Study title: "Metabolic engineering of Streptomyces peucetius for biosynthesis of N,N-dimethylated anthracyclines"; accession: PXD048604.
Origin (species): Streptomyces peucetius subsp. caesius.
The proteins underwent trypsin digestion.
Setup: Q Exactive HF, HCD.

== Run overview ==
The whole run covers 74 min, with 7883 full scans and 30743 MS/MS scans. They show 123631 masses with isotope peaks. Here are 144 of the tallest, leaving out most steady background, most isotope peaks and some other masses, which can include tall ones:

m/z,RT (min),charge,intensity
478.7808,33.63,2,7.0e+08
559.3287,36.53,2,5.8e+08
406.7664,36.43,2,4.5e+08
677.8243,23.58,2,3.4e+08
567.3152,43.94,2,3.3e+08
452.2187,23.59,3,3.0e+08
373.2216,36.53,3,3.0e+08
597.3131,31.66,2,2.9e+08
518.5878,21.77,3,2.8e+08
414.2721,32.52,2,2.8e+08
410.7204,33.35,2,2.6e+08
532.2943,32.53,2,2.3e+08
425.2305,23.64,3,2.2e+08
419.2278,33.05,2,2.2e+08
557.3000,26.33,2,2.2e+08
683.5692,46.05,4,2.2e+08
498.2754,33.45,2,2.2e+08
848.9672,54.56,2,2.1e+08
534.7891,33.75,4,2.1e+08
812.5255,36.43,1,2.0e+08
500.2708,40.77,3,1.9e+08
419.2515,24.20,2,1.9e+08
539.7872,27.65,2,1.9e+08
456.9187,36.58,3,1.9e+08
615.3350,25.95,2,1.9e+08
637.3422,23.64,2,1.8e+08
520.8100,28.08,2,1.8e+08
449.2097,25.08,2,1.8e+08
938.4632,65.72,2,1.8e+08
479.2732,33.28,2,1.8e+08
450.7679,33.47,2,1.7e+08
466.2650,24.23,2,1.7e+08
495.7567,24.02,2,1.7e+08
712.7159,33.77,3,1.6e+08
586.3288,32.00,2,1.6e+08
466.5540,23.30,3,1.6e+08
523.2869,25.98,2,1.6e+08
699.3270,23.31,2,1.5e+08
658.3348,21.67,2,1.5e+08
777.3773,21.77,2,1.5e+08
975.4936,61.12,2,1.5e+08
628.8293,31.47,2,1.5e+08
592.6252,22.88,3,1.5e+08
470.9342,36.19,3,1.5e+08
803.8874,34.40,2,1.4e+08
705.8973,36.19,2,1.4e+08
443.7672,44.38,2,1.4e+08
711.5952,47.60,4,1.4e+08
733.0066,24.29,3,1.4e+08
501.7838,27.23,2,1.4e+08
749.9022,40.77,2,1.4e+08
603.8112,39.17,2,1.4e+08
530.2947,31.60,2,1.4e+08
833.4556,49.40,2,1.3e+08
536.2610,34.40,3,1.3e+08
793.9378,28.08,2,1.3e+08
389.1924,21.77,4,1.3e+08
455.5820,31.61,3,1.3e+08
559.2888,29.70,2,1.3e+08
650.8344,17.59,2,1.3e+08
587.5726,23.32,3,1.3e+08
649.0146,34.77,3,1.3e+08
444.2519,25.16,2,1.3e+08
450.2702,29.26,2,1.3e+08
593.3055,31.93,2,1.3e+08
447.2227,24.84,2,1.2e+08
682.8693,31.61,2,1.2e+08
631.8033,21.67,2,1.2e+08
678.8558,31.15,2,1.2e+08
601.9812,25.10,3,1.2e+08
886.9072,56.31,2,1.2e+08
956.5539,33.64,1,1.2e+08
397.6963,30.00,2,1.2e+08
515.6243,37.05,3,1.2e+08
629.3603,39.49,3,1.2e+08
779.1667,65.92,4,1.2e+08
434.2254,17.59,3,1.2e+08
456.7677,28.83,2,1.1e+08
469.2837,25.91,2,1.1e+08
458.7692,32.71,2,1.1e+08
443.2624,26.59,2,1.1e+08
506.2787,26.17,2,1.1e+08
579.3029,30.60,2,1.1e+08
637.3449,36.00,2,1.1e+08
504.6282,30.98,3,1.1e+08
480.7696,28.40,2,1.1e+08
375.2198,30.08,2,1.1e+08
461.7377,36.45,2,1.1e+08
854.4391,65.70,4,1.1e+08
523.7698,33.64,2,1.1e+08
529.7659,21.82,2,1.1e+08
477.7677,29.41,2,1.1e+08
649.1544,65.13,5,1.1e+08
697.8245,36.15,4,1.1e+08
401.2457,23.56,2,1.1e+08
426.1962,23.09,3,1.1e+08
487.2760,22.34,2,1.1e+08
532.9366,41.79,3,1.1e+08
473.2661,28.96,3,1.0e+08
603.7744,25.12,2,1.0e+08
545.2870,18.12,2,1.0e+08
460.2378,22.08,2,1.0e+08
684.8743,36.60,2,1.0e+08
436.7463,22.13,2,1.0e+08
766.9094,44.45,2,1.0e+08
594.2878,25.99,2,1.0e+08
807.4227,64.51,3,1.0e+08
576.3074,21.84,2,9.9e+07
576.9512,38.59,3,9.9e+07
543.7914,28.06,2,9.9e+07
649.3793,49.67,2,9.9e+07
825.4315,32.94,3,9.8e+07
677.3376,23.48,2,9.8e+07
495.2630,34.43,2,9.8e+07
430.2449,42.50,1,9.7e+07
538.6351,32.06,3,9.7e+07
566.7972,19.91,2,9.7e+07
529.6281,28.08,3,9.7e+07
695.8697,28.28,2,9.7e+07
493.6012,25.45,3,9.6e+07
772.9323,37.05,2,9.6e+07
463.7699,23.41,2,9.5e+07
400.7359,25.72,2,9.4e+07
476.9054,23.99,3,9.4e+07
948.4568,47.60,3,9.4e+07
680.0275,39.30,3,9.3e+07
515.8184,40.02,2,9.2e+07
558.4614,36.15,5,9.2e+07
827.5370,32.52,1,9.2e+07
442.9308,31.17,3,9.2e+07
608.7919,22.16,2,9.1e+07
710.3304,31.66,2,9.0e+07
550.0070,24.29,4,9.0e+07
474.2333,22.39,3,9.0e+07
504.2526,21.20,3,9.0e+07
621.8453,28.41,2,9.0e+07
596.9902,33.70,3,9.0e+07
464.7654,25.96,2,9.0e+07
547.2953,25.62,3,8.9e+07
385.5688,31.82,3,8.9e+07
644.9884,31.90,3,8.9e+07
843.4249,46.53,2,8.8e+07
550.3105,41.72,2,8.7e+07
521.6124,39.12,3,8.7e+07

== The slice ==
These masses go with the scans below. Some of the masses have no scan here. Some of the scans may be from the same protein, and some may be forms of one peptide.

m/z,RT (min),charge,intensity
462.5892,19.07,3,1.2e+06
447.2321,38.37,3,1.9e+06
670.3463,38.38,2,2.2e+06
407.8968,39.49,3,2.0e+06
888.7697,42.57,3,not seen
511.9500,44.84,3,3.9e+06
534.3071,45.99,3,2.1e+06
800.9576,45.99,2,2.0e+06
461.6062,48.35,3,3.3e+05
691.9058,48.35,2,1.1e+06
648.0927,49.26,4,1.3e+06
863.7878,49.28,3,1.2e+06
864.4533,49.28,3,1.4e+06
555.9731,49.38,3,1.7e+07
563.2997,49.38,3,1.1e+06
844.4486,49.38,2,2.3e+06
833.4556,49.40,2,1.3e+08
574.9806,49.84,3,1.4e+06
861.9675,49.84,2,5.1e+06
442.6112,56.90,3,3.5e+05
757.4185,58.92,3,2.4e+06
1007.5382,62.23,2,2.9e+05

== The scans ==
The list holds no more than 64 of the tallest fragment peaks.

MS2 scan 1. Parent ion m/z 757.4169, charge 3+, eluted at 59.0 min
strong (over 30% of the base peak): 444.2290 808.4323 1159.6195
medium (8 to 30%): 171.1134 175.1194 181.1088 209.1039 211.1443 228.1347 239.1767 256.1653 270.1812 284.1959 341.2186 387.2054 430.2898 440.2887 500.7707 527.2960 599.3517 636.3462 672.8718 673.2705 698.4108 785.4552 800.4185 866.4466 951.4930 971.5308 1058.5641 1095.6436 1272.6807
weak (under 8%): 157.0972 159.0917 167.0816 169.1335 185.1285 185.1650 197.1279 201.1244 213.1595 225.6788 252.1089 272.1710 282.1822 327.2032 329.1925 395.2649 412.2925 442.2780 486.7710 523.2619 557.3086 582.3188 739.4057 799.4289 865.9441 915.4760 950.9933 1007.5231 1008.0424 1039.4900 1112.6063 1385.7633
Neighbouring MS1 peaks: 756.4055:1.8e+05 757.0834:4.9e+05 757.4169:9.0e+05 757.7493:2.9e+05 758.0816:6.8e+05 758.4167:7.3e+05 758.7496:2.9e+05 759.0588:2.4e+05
Peptide: VGVLAVDPSSPFSGGALLGDRVR via the M+1 peak
Est. probability: 0.90
Protein: Methylmalonyl Co-A mutase-associated GTPase MeaB (meaB, A0ABY6II47)
Assignments:
| m/z | ion |
|---|---|
| 808.4323 | y16++ |
| 175.1194 | y1 |
| 527.2960 | y4-H2O |
| 256.1653 | b3 |
| 341.2186 | internal-GVLA |
| 284.1959 | internal-VLA |
| 270.1812 | internal-GVL |
| 951.4930 | y19++ isotope |
| 866.4466 | y17++ isotope |
| 430.2898 | y3 |
| 440.2887 | b5 |
| 672.8718 | y13++ |
| 799.4289 | y16-H2O++ |
| 865.9441 | y17++ |
| 412.2925 | a5 |
| 915.4760 | y18++ |
| 950.9933 | y19++ |
| 157.0972 | b2 |
| 1007.5231 | y20++ |

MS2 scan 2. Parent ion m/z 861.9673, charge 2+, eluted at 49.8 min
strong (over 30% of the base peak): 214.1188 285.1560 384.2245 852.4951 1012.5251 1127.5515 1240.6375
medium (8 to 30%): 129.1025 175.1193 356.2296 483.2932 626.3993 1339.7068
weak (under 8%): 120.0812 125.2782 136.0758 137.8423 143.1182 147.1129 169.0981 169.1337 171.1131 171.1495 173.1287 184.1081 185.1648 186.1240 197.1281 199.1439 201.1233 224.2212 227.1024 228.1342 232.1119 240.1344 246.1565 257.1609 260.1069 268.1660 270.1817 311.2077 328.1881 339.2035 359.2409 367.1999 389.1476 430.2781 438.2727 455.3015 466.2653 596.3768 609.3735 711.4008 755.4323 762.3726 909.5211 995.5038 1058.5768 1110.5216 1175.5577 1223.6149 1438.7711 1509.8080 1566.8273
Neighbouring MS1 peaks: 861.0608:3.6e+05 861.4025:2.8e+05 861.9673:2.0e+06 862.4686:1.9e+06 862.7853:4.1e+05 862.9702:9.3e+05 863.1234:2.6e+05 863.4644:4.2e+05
Peptide: (cam)-VGAVVLDC(cam)PEPVALAR
Est. probability: 0.85
Other contenders: anything else (0.15)
Assignments:
| m/z | ion |
|---|---|
| 285.1560 | b3 |
| 384.2245 | b4 |
| 214.1188 | b2 |
| 1012.5251 | y9 |
| 1240.6375 | y11 |
| 1127.5515 | y10 |
| 852.4951 | y8 |
| 129.1025 | a1 |
| 1339.7068 | y12 |
| 356.2296 | a4 |
| 483.2932 | b5 |
| 626.3993 | y6 |
| 175.1193 | y1 |
| 1438.7711 | y13 |
| 186.1240 | a2 |
| 430.2781 | y4 |
| 257.1609 | a3 |
| 246.1565 | y2 |
| 455.3015 | a5 |
| 228.1342 | internal-GAV |
| 359.2409 | y3 |
| 389.1476 | internal-LDC(cam) |
| 270.1817 | internal-AVV |
| 711.4008 | b7 |
| 995.5038 | y9-NH3 |
| 171.1131 | internal-AV |
| 1509.8080 | y14 |
| 1566.8273 | y15 |
| 227.1024 | internal-PE |
| 143.1182 | internal-AV-CO |
| 268.1660 | internal-PVA |
| 596.3768 | b6 |
| 328.1881 | internal-VLD |
| 171.1495 | internal-VV-CO |
| 199.1439 | internal-VV |
| 1110.5216 | y10-NH3 |
| 609.3735 | y6-NH3 |
| 197.1281 | internal-PV |
| 169.1337 | internal-PV-CO |
| 1223.6149 | y11-NH3 |

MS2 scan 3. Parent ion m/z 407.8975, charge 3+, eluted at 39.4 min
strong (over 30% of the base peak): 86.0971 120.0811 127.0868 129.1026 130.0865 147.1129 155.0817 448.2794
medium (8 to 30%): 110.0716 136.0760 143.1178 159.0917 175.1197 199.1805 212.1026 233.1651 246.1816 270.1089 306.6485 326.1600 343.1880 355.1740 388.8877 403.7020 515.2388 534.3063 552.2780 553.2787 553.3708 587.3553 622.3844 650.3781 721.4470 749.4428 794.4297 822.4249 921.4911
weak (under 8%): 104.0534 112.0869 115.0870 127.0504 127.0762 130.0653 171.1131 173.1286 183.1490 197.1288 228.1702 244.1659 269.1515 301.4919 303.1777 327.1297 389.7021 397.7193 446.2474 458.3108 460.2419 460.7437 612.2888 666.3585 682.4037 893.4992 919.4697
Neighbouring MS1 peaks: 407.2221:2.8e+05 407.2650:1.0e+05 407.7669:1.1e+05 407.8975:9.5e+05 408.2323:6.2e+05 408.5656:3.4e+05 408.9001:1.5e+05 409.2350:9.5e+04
Peptide: GPGDWRPPIVK
Est. probability: 0.99
Protein: Methylmalonyl Co-A mutase-associated GTPase MeaB (meaB, A0ABY6II47)
Assignments:
| m/z | ion |
|---|---|
| 127.0868 | a2 |
| 86.0971 | imm(L/I) |
| 129.1026 | y1-H2O |
| 147.1129 | y1 |
| 130.0865 | y1-NH3 |
| 448.2794 | y7++ |
| 155.0817 | b2 |
| 246.1816 | y2 |
| 534.3063 | y9++ |
| 270.1089 | internal-PGD |
| 515.2388 | internal-GDWR |
| 553.3708 | y5 |
| 388.8877 | y10+++ |
| 159.0917 | imm(W) |
| 343.1880 | internal-WR |
| 212.1026 | b3 |
| 112.0869 | imm(R-NH3) |
| 612.2888 | internal-PGDWR |
| 228.1702 | y2-H2O |
| 327.1297 | b4 |

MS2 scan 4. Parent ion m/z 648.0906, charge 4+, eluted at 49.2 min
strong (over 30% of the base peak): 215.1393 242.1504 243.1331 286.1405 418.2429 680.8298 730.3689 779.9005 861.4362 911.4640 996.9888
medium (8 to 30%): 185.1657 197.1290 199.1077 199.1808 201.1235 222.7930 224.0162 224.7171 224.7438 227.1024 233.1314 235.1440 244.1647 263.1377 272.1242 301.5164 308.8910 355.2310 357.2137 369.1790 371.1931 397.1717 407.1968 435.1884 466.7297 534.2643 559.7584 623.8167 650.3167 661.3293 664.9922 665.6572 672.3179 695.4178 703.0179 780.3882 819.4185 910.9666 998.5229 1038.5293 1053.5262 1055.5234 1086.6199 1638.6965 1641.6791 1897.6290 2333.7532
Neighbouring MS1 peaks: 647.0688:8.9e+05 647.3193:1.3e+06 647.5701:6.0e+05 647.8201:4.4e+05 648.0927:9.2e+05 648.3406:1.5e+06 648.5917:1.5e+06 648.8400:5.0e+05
Peptide: AGILEIGDVYVVNKADRDGADATAR
Est. probability: 0.99
Protein: Methylmalonyl Co-A mutase-associated GTPase MeaB (meaB, A0ABY6II47)
Assignments:
| m/z | ion |
|---|---|
| 861.4362 | y16++ |
| 418.2429 | y4 |
| 242.1504 | b3 |
| 779.9005 | y15++ |
| 730.3689 | y14++ |
| 996.9888 | y19++ |
| 286.1405 | internal-IGD |
| 911.4640 | y17++ isotope |
| 680.8298 | y13++ |
| 910.9666 | y17++ |
| 661.3293 | y7 |
| 664.9922 | y19+++ |
| 1053.5262 | y20++ |
| 272.1242 | internal-GDV |
| 466.7297 | y9++ |
| 623.8167 | y12++ |
| 559.7584 | y11++ |
| 355.2310 | b4 |
| 672.3179 | y13-NH3++ |
| 435.1884 | internal-GDVY |

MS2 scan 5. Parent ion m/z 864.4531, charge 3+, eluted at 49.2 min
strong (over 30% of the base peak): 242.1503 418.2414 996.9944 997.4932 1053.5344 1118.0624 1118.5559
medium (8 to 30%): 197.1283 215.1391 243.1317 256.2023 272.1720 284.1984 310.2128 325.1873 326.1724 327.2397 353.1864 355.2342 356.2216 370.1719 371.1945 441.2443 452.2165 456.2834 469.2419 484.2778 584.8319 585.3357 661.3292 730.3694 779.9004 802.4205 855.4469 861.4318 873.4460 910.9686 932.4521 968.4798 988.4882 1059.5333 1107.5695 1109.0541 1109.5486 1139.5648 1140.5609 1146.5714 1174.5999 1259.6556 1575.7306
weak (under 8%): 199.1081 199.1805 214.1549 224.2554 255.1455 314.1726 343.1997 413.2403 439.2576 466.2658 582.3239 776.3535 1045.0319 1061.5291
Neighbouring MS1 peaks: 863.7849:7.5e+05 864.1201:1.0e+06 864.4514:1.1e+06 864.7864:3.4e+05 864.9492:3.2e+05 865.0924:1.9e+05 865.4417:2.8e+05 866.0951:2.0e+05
Peptide: AGILEIGDVYVVNKADRDGADATAR via the M+2 peak
Est. probability: 0.99
Protein: Methylmalonyl Co-A mutase-associated GTPase MeaB (meaB, A0ABY6II47)
Assignments:
| m/z | ion |
|---|---|
| 997.4932 | y19++ isotope |
| 996.9944 | y19++ |
| 242.1503 | b3 |
| 418.2414 | y4 |
| 1118.5559 | y21++ isotope |
| 1053.5344 | y20++ |
| 1118.0624 | y21++ |
| 910.9686 | y17++ |
| 661.3292 | y7 |
| 484.2778 | b5 |
| 861.4318 | y16++ |
| 1174.5999 | y22++ |
| 456.2834 | a5 |
| 1259.6556 | y24++ |
| 355.2342 | b4 |
| 1109.5486 | y21-NH3++ |
| 968.4798 | y18++ |
| 327.2397 | a4 |
| 932.4521 | y9 |
| 284.1984 | internal-GIL |
| 730.3694 | y14++ |
| 1109.0541 | y21-H2O++ |
| 356.2216 | internal-ILE |
| 988.4882 | y19-NH3++ |
| 779.9004 | y15++ |
| 466.2658 | b5-H2O |
| 413.2403 | internal-GILE |
| 776.3535 | y8 |
| 1045.0319 | y20-NH3++ |
| 214.1549 | a3 |

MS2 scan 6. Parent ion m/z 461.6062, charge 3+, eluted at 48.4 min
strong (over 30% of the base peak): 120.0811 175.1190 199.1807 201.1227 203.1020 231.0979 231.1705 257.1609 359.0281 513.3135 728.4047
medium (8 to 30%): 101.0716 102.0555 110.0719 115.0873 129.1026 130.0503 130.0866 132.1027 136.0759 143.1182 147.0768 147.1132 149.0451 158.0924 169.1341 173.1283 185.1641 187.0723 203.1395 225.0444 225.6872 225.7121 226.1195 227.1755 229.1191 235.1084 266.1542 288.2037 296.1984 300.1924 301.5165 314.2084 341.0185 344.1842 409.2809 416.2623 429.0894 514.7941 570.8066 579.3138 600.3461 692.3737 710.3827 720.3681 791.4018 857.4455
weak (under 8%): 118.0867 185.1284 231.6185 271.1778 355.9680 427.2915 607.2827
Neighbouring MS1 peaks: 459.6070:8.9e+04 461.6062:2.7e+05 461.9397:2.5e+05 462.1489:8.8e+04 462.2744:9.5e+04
Peptide: LISLVEGASPQLR
Est. probability: 0.99
Protein: Methylmalonyl Co-A mutase-associated GTPase MeaB (meaB, A0ABY6II47)
Assignments:
| m/z | ion |
|---|---|
| 513.3135 | y4 |
| 199.1807 | a2 |
| 175.1190 | y1 |
| 257.1609 | y4++ |
| 728.4047 | y7 |
| 600.3461 | y5 |
| 288.2037 | y2 |
| 102.0555 | imm(E) |
| 227.1755 | b2 |
| 857.4455 | y8 |
| 416.2623 | y3 |
| 296.1984 | b3-H2O |
| 101.0716 | imm(Q) |
| 158.0924 | y1-NH3 |
| 314.2084 | b3 |
| 300.1924 | internal-SLV |
| 409.2809 | b4-H2O |
| 427.2915 | b4 |
| 271.1778 | y2-NH3 |

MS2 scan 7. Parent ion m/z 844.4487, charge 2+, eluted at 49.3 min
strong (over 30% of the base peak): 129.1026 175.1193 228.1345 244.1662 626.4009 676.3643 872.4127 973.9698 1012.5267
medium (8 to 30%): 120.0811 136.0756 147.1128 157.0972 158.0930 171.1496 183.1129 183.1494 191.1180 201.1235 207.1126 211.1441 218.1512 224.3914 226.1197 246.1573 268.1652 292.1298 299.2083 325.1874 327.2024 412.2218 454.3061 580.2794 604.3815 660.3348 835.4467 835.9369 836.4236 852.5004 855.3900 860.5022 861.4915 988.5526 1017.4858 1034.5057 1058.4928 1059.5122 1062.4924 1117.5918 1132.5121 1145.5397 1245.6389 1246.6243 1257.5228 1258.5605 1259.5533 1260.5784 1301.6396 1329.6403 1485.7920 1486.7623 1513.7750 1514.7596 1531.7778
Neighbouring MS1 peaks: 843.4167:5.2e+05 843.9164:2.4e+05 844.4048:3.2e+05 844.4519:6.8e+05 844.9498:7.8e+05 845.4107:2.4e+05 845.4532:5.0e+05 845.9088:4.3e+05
Relative to scan 2, this peptide measures about 35.04 Da lighter. The peaks in common include that scan's y1, y2, y6, y8 and y9. Shifted by that mass: that scan's b7 to 676.3643, y15 to 1531.7778 (y14 here).
Peptide: VGAVVLDC(cam)PEPVALAR with a sodium ion in place of a proton (+21.982 Da); the site is not settled
Est. probability: 0.90
Assignments:
| m/z | ion |
|---|---|
| 676.3643 | b7 |
| 175.1193 | y1 |
| 1012.5267 | y9 |
| 626.4009 | y6 |
| 228.1345 | b3 |
| 129.1026 | a2 |
| 1062.4924 | b10 |
| 327.2024 | b4 |
| 1513.7750 | b15 |
| 299.2083 | a4 |
| 852.5004 | y8 |
| 835.9369 | prec-NH3++ |
| 246.1573 | y2 |
| 835.4467 | prec-H2O++ |
| 1514.7596 | y14-NH3 |
| 157.0972 | b2 |
| 158.0930 | y1-NH3 |
| 1132.5121 | y10-NH3 |
| 1531.7778 | y14 |
| 1329.6403 | b13 |
| 268.1652 | internal-PVA |

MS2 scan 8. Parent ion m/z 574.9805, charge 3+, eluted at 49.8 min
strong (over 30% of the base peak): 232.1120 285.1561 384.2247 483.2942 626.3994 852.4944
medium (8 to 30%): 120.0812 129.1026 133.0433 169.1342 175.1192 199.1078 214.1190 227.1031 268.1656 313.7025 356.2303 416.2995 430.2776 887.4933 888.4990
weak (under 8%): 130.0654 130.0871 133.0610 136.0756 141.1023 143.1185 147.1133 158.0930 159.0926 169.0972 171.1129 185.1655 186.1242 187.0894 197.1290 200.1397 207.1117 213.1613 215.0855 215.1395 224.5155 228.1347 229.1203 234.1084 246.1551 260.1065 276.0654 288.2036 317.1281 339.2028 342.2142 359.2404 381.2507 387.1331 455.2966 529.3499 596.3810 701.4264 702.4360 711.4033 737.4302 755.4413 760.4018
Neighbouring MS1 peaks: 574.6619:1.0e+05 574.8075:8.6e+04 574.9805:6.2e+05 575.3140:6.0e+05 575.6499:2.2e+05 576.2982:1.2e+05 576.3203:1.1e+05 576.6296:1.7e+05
The same neutral mass as scan 2, in a different charge state and at about the same time. Recurring here: scan 2's b6, b7, y1, y2, y3, y4, y6 and y8.
Peptide: (cam)-VGAVVLDC(cam)PEPVALAR
Est. probability: 0.75
Other contenders: anything else (0.25)
Assignments:
| m/z | ion |
|---|---|
| 626.3994 | y6 |
| 384.2247 | b4 |
| 285.1561 | b3 |
| 483.2942 | b5 |
| 852.4944 | y8 |
| 214.1190 | b2 |
| 129.1026 | a1 |
| 227.1031 | internal-PE |
| 430.2776 | y4 |
| 175.1192 | y1 |
| 133.0433 | imm(C(cam)) |
| 199.1078 | internal-PE-CO |
| 169.1342 | internal-PV-CO |
| 356.2303 | a4 |
| 313.7025 | y6++ |
| 268.1656 | internal-PVA |
| 529.3499 | y5 |
| 197.1290 | internal-PV |
| 755.4413 | y7 |
| 185.1655 | internal-VL-CO |
| 229.1203 | internal-LD |
| 711.4033 | b7 |
| 246.1551 | y2 |
| 737.4302 | y7-H2O |
| 455.2966 | a5 |
| 359.2404 | y3 |
| 228.1347 | internal-GAV |
| 158.0930 | y1-NH3 |
| 276.0654 | internal-DC(cam) |
| 387.1331 | internal-C(cam)PE |
| 186.1242 | a2 |
| 596.3810 | b6 |
| 143.1185 | internal-AV-CO |
| 171.1129 | internal-AV |
| 213.1613 | internal-VL |
| 381.2507 | internal-PVAL |
| 342.2142 | y3-NH3 |

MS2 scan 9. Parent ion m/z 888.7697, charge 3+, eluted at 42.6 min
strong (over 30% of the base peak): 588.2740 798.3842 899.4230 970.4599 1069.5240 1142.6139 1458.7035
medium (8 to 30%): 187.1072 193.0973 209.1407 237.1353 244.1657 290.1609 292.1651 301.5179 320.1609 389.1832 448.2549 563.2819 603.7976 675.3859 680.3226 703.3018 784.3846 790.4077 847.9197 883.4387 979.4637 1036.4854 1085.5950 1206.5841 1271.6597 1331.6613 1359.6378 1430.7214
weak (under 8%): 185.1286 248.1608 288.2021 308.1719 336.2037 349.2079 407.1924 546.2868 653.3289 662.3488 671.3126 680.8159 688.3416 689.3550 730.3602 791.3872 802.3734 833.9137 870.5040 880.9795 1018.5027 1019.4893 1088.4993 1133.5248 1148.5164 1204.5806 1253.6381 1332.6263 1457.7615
Peptide: IAWSSYRDGPPEVHVAPVDGGPSDR
Est. probability: 0.99
Assignments:
| m/z | ion |
|---|---|
| 899.4230 | y9 |
| 970.4599 | y10 |
| 588.2740 | y6 |
| 798.3842 | b14++ |
| 1458.7035 | b13 |
| 1069.5240 | y11 |
| 1359.6378 | b12 |
| 883.4387 | b16++ |
| 979.4637 | b8 |
| 847.9197 | b15++ |
| 237.1353 | internal-VH |
| 209.1407 | internal-VH-CO |
| 1206.5841 | y12 |
| 603.7976 | y12++ |
| 680.3226 | b12++ |
| 1036.4854 | b9 |
| 703.3018 | y7 |
| 185.1286 | b2 |
| 336.2037 | internal-VHV |
| 653.3289 | y13++ |
| 802.3734 | y8 |
| 671.3126 | b12-H2O++ |
| 308.1719 | internal-HVA |

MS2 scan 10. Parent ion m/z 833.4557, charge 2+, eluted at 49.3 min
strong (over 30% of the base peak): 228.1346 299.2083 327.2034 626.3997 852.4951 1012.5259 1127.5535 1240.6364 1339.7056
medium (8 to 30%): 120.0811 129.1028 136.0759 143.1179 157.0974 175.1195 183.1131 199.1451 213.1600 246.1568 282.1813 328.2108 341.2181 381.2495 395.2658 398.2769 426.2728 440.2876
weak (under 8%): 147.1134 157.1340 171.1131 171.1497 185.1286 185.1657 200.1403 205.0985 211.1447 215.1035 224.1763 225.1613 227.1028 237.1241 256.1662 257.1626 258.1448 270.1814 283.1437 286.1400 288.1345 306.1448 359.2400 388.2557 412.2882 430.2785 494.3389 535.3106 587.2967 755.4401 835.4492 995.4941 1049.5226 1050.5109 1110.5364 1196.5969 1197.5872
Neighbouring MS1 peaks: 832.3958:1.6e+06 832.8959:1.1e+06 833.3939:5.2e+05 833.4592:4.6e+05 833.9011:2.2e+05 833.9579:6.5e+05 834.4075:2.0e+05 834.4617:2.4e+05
Compared with scan 2, this peptide measures about 57.02 Da lighter. Recurring here: that scan's y3, y4, y6, y8, y9, y10, y11 and y12. Moved by the same mass: that scan's b2 to 157.0974, b3 to 228.1346, b4 to 327.2034, b5 to 426.2728.
Peptide: VGAVVLDC(cam)PEPVALAR
Est. probability: 0.99
Assignments:
| m/z | ion |
|---|---|
| 228.1346 | b3 |
| 327.2034 | b4 |
| 852.4951 | y8 |
| 1012.5259 | y9 |
| 1240.6364 | y11 |
| 1127.5535 | y10 |
| 299.2083 | a4 |
| 1339.7056 | y12 |
| 626.3997 | y6 |
| 157.0974 | b2 |
| 175.1195 | y1 |
| 129.1028 | a2 |
| 381.2495 | internal-PVAL |
| 426.2728 | b5 |
| 143.1179 | internal-AV-CO |
| 398.2769 | a5 |
| 246.1568 | y2 |
| 199.1451 | internal-VV |
| 213.1600 | internal-VL |
| 185.1657 | internal-VL-CO |
| 171.1497 | internal-VV-CO |
| 270.1814 | internal-AVV |
| 359.2400 | y3 |
| 256.1662 | internal-ALA |
| 430.2785 | y4 |
| 171.1131 | internal-AV |
| 200.1403 | a3 |
| 995.4941 | y9-NH3 |
| 227.1028 | internal-PE |
| 1110.5364 | y10-NH3 |
| 157.1340 | internal-AL-CO |
| 755.4401 | y7 |
| 185.1286 | internal-AL |

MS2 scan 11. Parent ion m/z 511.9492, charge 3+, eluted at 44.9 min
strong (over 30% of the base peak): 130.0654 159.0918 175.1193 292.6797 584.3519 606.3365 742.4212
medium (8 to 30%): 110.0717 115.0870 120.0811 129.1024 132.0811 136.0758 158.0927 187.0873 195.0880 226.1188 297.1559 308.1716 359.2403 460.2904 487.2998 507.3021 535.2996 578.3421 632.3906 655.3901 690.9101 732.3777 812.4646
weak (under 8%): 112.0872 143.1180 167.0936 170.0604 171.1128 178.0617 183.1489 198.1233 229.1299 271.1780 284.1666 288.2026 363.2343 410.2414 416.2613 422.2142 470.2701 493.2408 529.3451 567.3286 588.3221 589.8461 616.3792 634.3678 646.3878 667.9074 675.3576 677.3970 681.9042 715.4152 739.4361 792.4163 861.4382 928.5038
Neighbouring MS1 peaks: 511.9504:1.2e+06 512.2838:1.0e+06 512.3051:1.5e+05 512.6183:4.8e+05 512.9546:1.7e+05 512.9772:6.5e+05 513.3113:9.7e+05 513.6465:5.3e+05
Peptide: GHLGGLAWSAPQAIR
Est. probability: 0.99
Protein: Methylmalonyl Co-A mutase-associated GTPase MeaB (meaB, A0ABY6II47)
Assignments:
| m/z | ion |
|---|---|
| 584.3519 | y5 |
| 159.0918 | imm(W) |
| 175.1193 | y1 |
| 742.4212 | y7 |
| 292.6797 | y5++ |
| 606.3365 | b7 |
| 507.3021 | a6 |
| 655.3901 | y6 |
| 195.0880 | b2 |
| 535.2996 | b6 |
| 359.2403 | y3 |
| 487.2998 | y4 |
| 297.1559 | internal-APQ |
| 226.1188 | internal-PQ |
| 578.3421 | a7 |
| 308.1716 | b3 |
| 110.0717 | imm(H) |
| 158.0927 | y1-NH3 |
| 567.3286 | y5-NH3 |
| 861.4382 | b9-H2O |
| 470.2701 | y4-NH3 |
| 143.1180 | internal-LG-CO |
| 422.2142 | b5 |
| 112.0872 | imm(R-NH3) |
| 288.2026 | y2 |
| 284.1666 | y5-NH3++ |
| 167.0936 | a2 |
| 588.3221 | b7-H2O |
| 171.1128 | internal-LG |
| 198.1233 | internal-PQ-CO |
| 410.2414 | internal-PQAI |
| 792.4163 | b8 |
| 271.1780 | y2-NH3 |
| 928.5038 | y8 |

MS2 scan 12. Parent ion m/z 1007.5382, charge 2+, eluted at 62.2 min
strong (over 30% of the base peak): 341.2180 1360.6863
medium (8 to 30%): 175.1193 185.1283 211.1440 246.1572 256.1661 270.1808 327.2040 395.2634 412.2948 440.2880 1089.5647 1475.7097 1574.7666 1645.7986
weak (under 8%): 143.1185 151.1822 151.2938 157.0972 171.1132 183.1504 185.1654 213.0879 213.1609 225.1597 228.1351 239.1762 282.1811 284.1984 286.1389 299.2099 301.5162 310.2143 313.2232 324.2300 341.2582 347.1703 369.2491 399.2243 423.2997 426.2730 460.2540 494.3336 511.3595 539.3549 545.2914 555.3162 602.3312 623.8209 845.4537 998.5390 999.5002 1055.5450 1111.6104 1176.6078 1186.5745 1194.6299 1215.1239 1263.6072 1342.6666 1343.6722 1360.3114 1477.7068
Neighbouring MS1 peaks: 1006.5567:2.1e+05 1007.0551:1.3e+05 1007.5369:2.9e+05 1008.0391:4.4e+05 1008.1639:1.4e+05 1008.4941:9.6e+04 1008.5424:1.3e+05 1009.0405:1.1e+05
Peptide: VGVLAVDPSSPFSGGALLGDR
Est. probability: 0.99
Protein: Methylmalonyl Co-A mutase-associated GTPase MeaB (meaB, A0ABY6II47)
Assignments:
| m/z | ion |
|---|---|
| 1360.6863 | y14 |
| 341.2180 | internal-GVLA |
| 440.2880 | b5 |
| 1475.7097 | y15 |
| 256.1661 | b3 |
| 1089.5647 | y11 |
| 412.2948 | a5 |
| 175.1193 | y1 |
| 270.1808 | internal-GVL |
| 185.1283 | internal-LA |
| 1574.7666 | y16 |
| 1645.7986 | y17 |
| 1176.6078 | y12 |
| 347.1703 | y3 |
| 341.2582 | a4 |
| 845.4537 | y9 |
| 399.2243 | internal-LAVD |
| 284.1984 | internal-VLA |
| 369.2491 | b4 |
| 539.3549 | b6 |
| 1343.6722 | y14-NH3 |
| 460.2540 | y4 |
| 998.5390 | prec-H2O++ |
| 1342.6666 | y14-H2O |
| 213.0879 | internal-DP |
| 143.1185 | internal-AV-CO |
| 555.3162 | y5-H2O |
| 171.1132 | internal-AV |
| 545.2914 | y11++ |
| 157.0972 | b2 |
| 185.1654 | internal-VL-CO |
| 511.3595 | a6 |
| 286.1389 | internal-AVD |
| 213.1609 | internal-VL |

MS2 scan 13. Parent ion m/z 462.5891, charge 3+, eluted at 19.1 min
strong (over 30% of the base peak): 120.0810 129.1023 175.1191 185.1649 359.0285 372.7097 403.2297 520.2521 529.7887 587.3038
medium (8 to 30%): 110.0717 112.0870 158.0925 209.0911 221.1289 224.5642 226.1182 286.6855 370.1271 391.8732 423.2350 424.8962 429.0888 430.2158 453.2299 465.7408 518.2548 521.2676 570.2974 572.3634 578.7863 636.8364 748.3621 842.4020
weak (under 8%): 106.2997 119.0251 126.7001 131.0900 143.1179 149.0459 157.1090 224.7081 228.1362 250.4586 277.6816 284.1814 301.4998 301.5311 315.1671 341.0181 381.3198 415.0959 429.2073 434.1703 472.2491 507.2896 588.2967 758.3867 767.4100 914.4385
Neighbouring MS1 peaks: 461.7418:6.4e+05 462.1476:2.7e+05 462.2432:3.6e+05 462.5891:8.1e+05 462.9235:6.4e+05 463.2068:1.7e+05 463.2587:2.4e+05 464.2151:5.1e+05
Peptide: no peptide assigned

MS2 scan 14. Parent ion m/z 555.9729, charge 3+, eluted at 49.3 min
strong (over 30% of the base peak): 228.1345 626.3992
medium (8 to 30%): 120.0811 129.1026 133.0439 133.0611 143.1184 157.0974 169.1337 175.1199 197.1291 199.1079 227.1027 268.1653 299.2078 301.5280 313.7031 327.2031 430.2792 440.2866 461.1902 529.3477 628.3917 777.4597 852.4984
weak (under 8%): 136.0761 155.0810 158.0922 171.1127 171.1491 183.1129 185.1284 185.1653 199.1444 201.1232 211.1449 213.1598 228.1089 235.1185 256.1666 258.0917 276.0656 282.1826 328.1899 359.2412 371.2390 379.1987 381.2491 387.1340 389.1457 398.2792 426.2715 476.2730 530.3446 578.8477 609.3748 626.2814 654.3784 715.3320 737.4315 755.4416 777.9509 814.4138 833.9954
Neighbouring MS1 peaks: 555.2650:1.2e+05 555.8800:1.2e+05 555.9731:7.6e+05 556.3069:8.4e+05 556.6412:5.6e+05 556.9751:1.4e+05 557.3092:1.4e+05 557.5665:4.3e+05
The same neutral mass as scan 10, at another charge and at about the same time. The peaks in common include scan 10's b4, b5, y1, y3, y4, y6, y7 and y8.
Peptide: VGAVVLDC(cam)PEPVALAR
Est. probability: 0.99
Assignments:
| m/z | ion |
|---|---|
| 626.3992 | y6 |
| 228.1345 | b3 |
| 327.2031 | b4 |
| 852.4984 | y8 |
| 430.2792 | y4 |
| 227.1027 | internal-PE |
| 175.1199 | y1 |
| 299.2078 | a4 |
| 169.1337 | internal-PV-CO |
| 199.1079 | internal-PE-CO |
| 157.0974 | b2 |
| 313.7031 | y6++ |
| 529.3477 | y5 |
| 133.0439 | imm(C(cam)) |
| 268.1653 | internal-PVA |
| 129.1026 | a2 |
| 197.1291 | internal-PV |
| 143.1184 | internal-AV-CO |
| 381.2491 | internal-PVAL |
| 426.2715 | b5 |
| 387.1340 | internal-C(cam)PE |
| 185.1653 | internal-VL-CO |
| 359.2412 | y3 |
| 755.4416 | y7 |
| 276.0656 | internal-DC(cam) |
| 814.4138 | b8 |
| 185.1284 | internal-AL |
| 256.1666 | internal-ALA |
| 158.0922 | y1-NH3 |
| 213.1598 | internal-VL |
| 328.1899 | internal-VLD |
| 171.1127 | internal-AV |
| 737.4315 | y7-H2O |
| 171.1491 | internal-VV-CO |
| 228.1089 | internal-PE isotope |
| 609.3748 | y6-NH3 |
| 398.2792 | a5 |
| 654.3784 | b7 |
| 258.0917 | internal-C(cam)P |
| 199.1444 | internal-VV |

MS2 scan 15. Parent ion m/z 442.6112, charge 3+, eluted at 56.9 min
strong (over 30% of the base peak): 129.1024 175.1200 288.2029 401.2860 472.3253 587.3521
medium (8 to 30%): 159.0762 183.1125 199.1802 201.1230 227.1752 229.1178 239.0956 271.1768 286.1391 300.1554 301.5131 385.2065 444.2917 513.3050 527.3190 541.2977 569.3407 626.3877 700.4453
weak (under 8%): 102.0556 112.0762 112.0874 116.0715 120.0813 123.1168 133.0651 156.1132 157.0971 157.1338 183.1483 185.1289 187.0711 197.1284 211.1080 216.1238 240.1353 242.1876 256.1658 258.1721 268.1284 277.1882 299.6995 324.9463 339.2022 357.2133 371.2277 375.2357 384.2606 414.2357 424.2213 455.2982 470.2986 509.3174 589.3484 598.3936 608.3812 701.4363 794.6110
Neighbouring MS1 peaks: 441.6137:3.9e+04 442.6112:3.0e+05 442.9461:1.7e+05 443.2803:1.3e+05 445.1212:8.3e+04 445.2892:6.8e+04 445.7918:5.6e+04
Peptide: LKEVGVLDALLR
Est. probability: 0.98
Assignments:
| m/z | ion |
|---|---|
| 587.3521 | y5 |
| 472.3253 | y4 |
| 175.1200 | y1 |
| 129.1024 | internal-VG-CO |
| 288.2029 | y2 |
| 401.2860 | y3 |
| 626.3877 | b6 |
| 700.4453 | y6 |
| 229.1178 | internal-EV |
| 527.3190 | b5 |
| 271.1768 | y2-NH3 |
| 199.1802 | internal-LL-CO |
| 385.2065 | internal-EVGV |
| 201.1230 | internal-EV-CO |
| 300.1554 | internal-LDA |
| 286.1391 | internal-EVG |
| 227.1752 | internal-LL |
| 569.3407 | y5-H2O |
| 159.0762 | internal-DA-CO |
| 187.0711 | internal-DA |
| 102.0556 | imm(E) |
| 339.2022 | internal-KEV-H2O |
| 157.1338 | internal-AL-CO |
| 242.1876 | b2 |
| 598.3936 | a6 |
| 157.0971 | internal-VG |
| 256.1658 | internal-VGV |
| 470.2986 | b4 |
| 357.2133 | internal-KEV |
| 455.2982 | y4-NH3 |
| 268.1284 | internal-EVG-H2O |
| 608.3812 | b6-H2O |
| 414.2357 | internal-KEVG |
| 384.2606 | y3-NH3 |
| 185.1289 | internal-AL |
| 371.2277 | b3 |
| 112.0874 | imm(R-NH3) |
| 211.1080 | internal-EV-H2O |

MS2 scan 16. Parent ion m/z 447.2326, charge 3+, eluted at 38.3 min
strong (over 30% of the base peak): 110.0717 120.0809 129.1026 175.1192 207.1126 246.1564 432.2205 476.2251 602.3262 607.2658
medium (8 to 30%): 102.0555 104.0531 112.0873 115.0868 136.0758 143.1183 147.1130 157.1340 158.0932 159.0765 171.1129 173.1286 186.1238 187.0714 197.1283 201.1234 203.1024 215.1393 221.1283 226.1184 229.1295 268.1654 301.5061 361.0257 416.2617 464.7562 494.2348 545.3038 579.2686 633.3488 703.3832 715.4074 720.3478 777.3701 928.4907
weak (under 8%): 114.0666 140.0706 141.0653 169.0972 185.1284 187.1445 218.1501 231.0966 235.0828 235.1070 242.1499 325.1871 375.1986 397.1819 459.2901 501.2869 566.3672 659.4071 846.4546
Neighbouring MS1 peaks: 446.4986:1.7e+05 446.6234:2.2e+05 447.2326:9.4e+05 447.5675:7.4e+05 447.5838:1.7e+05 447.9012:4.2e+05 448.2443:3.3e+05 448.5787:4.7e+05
Peptide: ELNHMLGLGEAR
Est. probability: 0.99
Protein: Methylmalonyl Co-A mutase-associated GTPase MeaB (meaB, A0ABY6II47)
Assignments:
| m/z | ion |
|---|---|
| 432.2205 | y4 |
| 246.1564 | y2 |
| 476.2251 | b4-H2O |
| 175.1192 | y1 |
| 602.3262 | y6 |
| 607.2658 | b5-H2O |
| 110.0717 | imm(H) |
| 777.3701 | b7-H2O |
| 143.1183 | internal-LG-CO |
| 104.0531 | imm(M) |
| 545.3038 | y5 |
| 187.0714 | internal-GE |
| 215.1393 | a2 |
| 102.0555 | a1 |
| 171.1129 | internal-LG |
| 158.0932 | y1-NH3 |
| 229.1295 | y2-NH3 |
| 720.3478 | b6-H2O |
| 159.0765 | internal-GE-CO |
| 715.4074 | y7 |
| 112.0873 | imm(R-NH3) |
| 494.2348 | b4 |
| 375.1986 | y3 |
| 846.4546 | y8 |

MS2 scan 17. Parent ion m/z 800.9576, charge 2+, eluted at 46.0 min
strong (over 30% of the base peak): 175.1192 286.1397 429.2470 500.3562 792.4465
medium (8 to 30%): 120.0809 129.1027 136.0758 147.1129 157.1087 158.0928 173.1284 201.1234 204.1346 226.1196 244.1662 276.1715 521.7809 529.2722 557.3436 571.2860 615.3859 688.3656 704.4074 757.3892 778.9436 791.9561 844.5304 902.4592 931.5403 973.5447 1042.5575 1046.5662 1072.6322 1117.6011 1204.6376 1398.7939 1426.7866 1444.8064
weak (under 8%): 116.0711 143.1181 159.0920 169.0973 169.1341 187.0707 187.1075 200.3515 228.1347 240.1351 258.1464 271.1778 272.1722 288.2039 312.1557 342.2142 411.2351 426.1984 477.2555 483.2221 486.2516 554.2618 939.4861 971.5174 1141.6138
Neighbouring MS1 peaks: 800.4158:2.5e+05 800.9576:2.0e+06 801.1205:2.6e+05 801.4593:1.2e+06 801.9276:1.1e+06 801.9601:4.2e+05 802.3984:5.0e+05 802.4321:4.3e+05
Peptide: RAATEVETIAVTALR
Est. probability: 0.99
Protein: Methylmalonyl Co-A mutase-associated GTPase MeaB (meaB, A0ABY6II47)
Assignments:
| m/z | ion |
|---|---|
| 792.4465 | prec-NH3++ |
| 175.1192 | y1 |
| 1444.8064 | y14 |
| 791.9561 | prec-H2O++ |
| 1426.7866 | b14 |
| 757.3892 | b7 |
| 157.1087 | y1-H2O |
| 1042.5575 | b10 |
| 1072.6322 | y10 |
| 529.2722 | b5 |
| 158.0928 | y1-NH3 |
| 844.5304 | y8 |
| 521.7809 | b10++ |
| 1398.7939 | a14 |
| 971.5174 | b9 |
| 1141.6138 | b11 |
| 477.2555 | b9-H2O++ |
| 342.2142 | y3-NH3 |
| 288.2039 | y2 |
| 271.1778 | y2-NH3 |

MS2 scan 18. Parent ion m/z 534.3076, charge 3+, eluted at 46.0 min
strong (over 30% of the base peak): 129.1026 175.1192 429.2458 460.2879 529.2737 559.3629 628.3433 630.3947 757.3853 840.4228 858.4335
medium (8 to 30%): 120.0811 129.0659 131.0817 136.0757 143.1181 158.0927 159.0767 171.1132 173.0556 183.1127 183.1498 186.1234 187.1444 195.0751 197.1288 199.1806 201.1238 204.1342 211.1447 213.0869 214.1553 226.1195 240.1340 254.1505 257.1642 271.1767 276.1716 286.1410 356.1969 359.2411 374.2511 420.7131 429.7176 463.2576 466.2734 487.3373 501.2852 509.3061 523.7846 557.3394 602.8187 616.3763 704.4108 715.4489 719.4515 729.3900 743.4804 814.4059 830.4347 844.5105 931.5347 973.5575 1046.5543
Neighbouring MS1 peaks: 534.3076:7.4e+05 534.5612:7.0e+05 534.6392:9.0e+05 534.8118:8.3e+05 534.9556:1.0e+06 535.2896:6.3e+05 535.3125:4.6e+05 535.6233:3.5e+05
Same neutral mass as scan 17, at another charge and at about the same time. Shared peaks include that scan's b5, b7 and y1.
Peptide: RAATEVETIAVTALR
Est. probability: 0.99
Protein: Methylmalonyl Co-A mutase-associated GTPase MeaB (meaB, A0ABY6II47)
Assignments:
| m/z | ion |
|---|---|
| 630.3947 | y6 |
| 175.1192 | y1 |
| 529.2737 | b5 |
| 559.3629 | y5 |
| 460.2879 | y4 |
| 840.4228 | b8-H2O |
| 757.3853 | b7 |
| 628.3433 | b6 |
| 858.4335 | b8 |
| 743.4804 | y7 |
| 201.1238 | internal-VT |
| 183.1127 | internal-VT-H2O |
| 359.2411 | y3 |
| 143.1181 | internal-AV-CO |
| 158.0927 | y1-NH3 |
| 271.1767 | y2-NH3 |
| 729.3900 | a7 |
| 420.7131 | b8-H2O++ |
| 171.1132 | internal-AV |
| 429.7176 | b8++ |
| 830.4347 | a8 |

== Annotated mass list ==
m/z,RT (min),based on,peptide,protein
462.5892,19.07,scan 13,no label,-
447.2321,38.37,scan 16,ELNHMLGLGEAR,meaB
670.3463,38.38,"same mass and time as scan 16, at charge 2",ELNHMLGLGEAR,meaB
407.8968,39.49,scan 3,GPGDWRPPIVK,meaB
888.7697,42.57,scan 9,IAWSSYRDGPPEVHVAPVDGGPSDR,-
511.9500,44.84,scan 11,GHLGGLAWSAPQAIR,meaB
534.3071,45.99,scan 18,RAATEVETIAVTALR,meaB
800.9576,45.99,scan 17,RAATEVETIAVTALR,meaB
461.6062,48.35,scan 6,LISLVEGASPQLR,meaB
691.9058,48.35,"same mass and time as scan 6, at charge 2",LISLVEGASPQLR,meaB
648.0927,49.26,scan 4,AGILEIGDVYVVNKADRDGADATAR,meaB
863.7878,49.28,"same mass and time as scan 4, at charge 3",AGILEIGDVYVVNKADRDGADATAR,meaB
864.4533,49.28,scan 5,AGILEIGDVYVVNKADRDGADATAR via the M+2 peak,meaB
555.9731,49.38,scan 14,VGAVVLDC(cam)PEPVALAR,-
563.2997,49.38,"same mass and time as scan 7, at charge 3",VGAVVLDC(cam)PEPVALAR with a sodium ion in place of a proton (+21.982 Da); the site is not settled,-
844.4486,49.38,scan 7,"VGAVVLDC(cam)PEPVALAR, carrying a sodium ion in place of a proton (+21.982 Da) at an undetermined site",-
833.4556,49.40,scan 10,VGAVVLDC(cam)PEPVALAR,-
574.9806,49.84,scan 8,(cam)-VGAVVLDC(cam)PEPVALAR (uncertain),-
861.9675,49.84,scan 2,(cam)-VGAVVLDC(cam)PEPVALAR,-
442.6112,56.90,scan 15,LKEVGVLDALLR,-
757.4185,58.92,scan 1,VGVLAVDPSSPFSGGALLGDRVR via the M+1 peak,meaB
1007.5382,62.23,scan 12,VGVLAVDPSSPFSGGALLGDR,meaB

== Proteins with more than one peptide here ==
- Scans 1, 3, 4, 5, 6, 11, 12, 16, 17 and 18: 8 peptides of Methylmalonyl Co-A mutase-associated GTPase MeaB (meaB, A0ABY6II47). These scans cover residues 22-34, 78-100, 119-133, 181-228 and 264-278 of its 318 residues.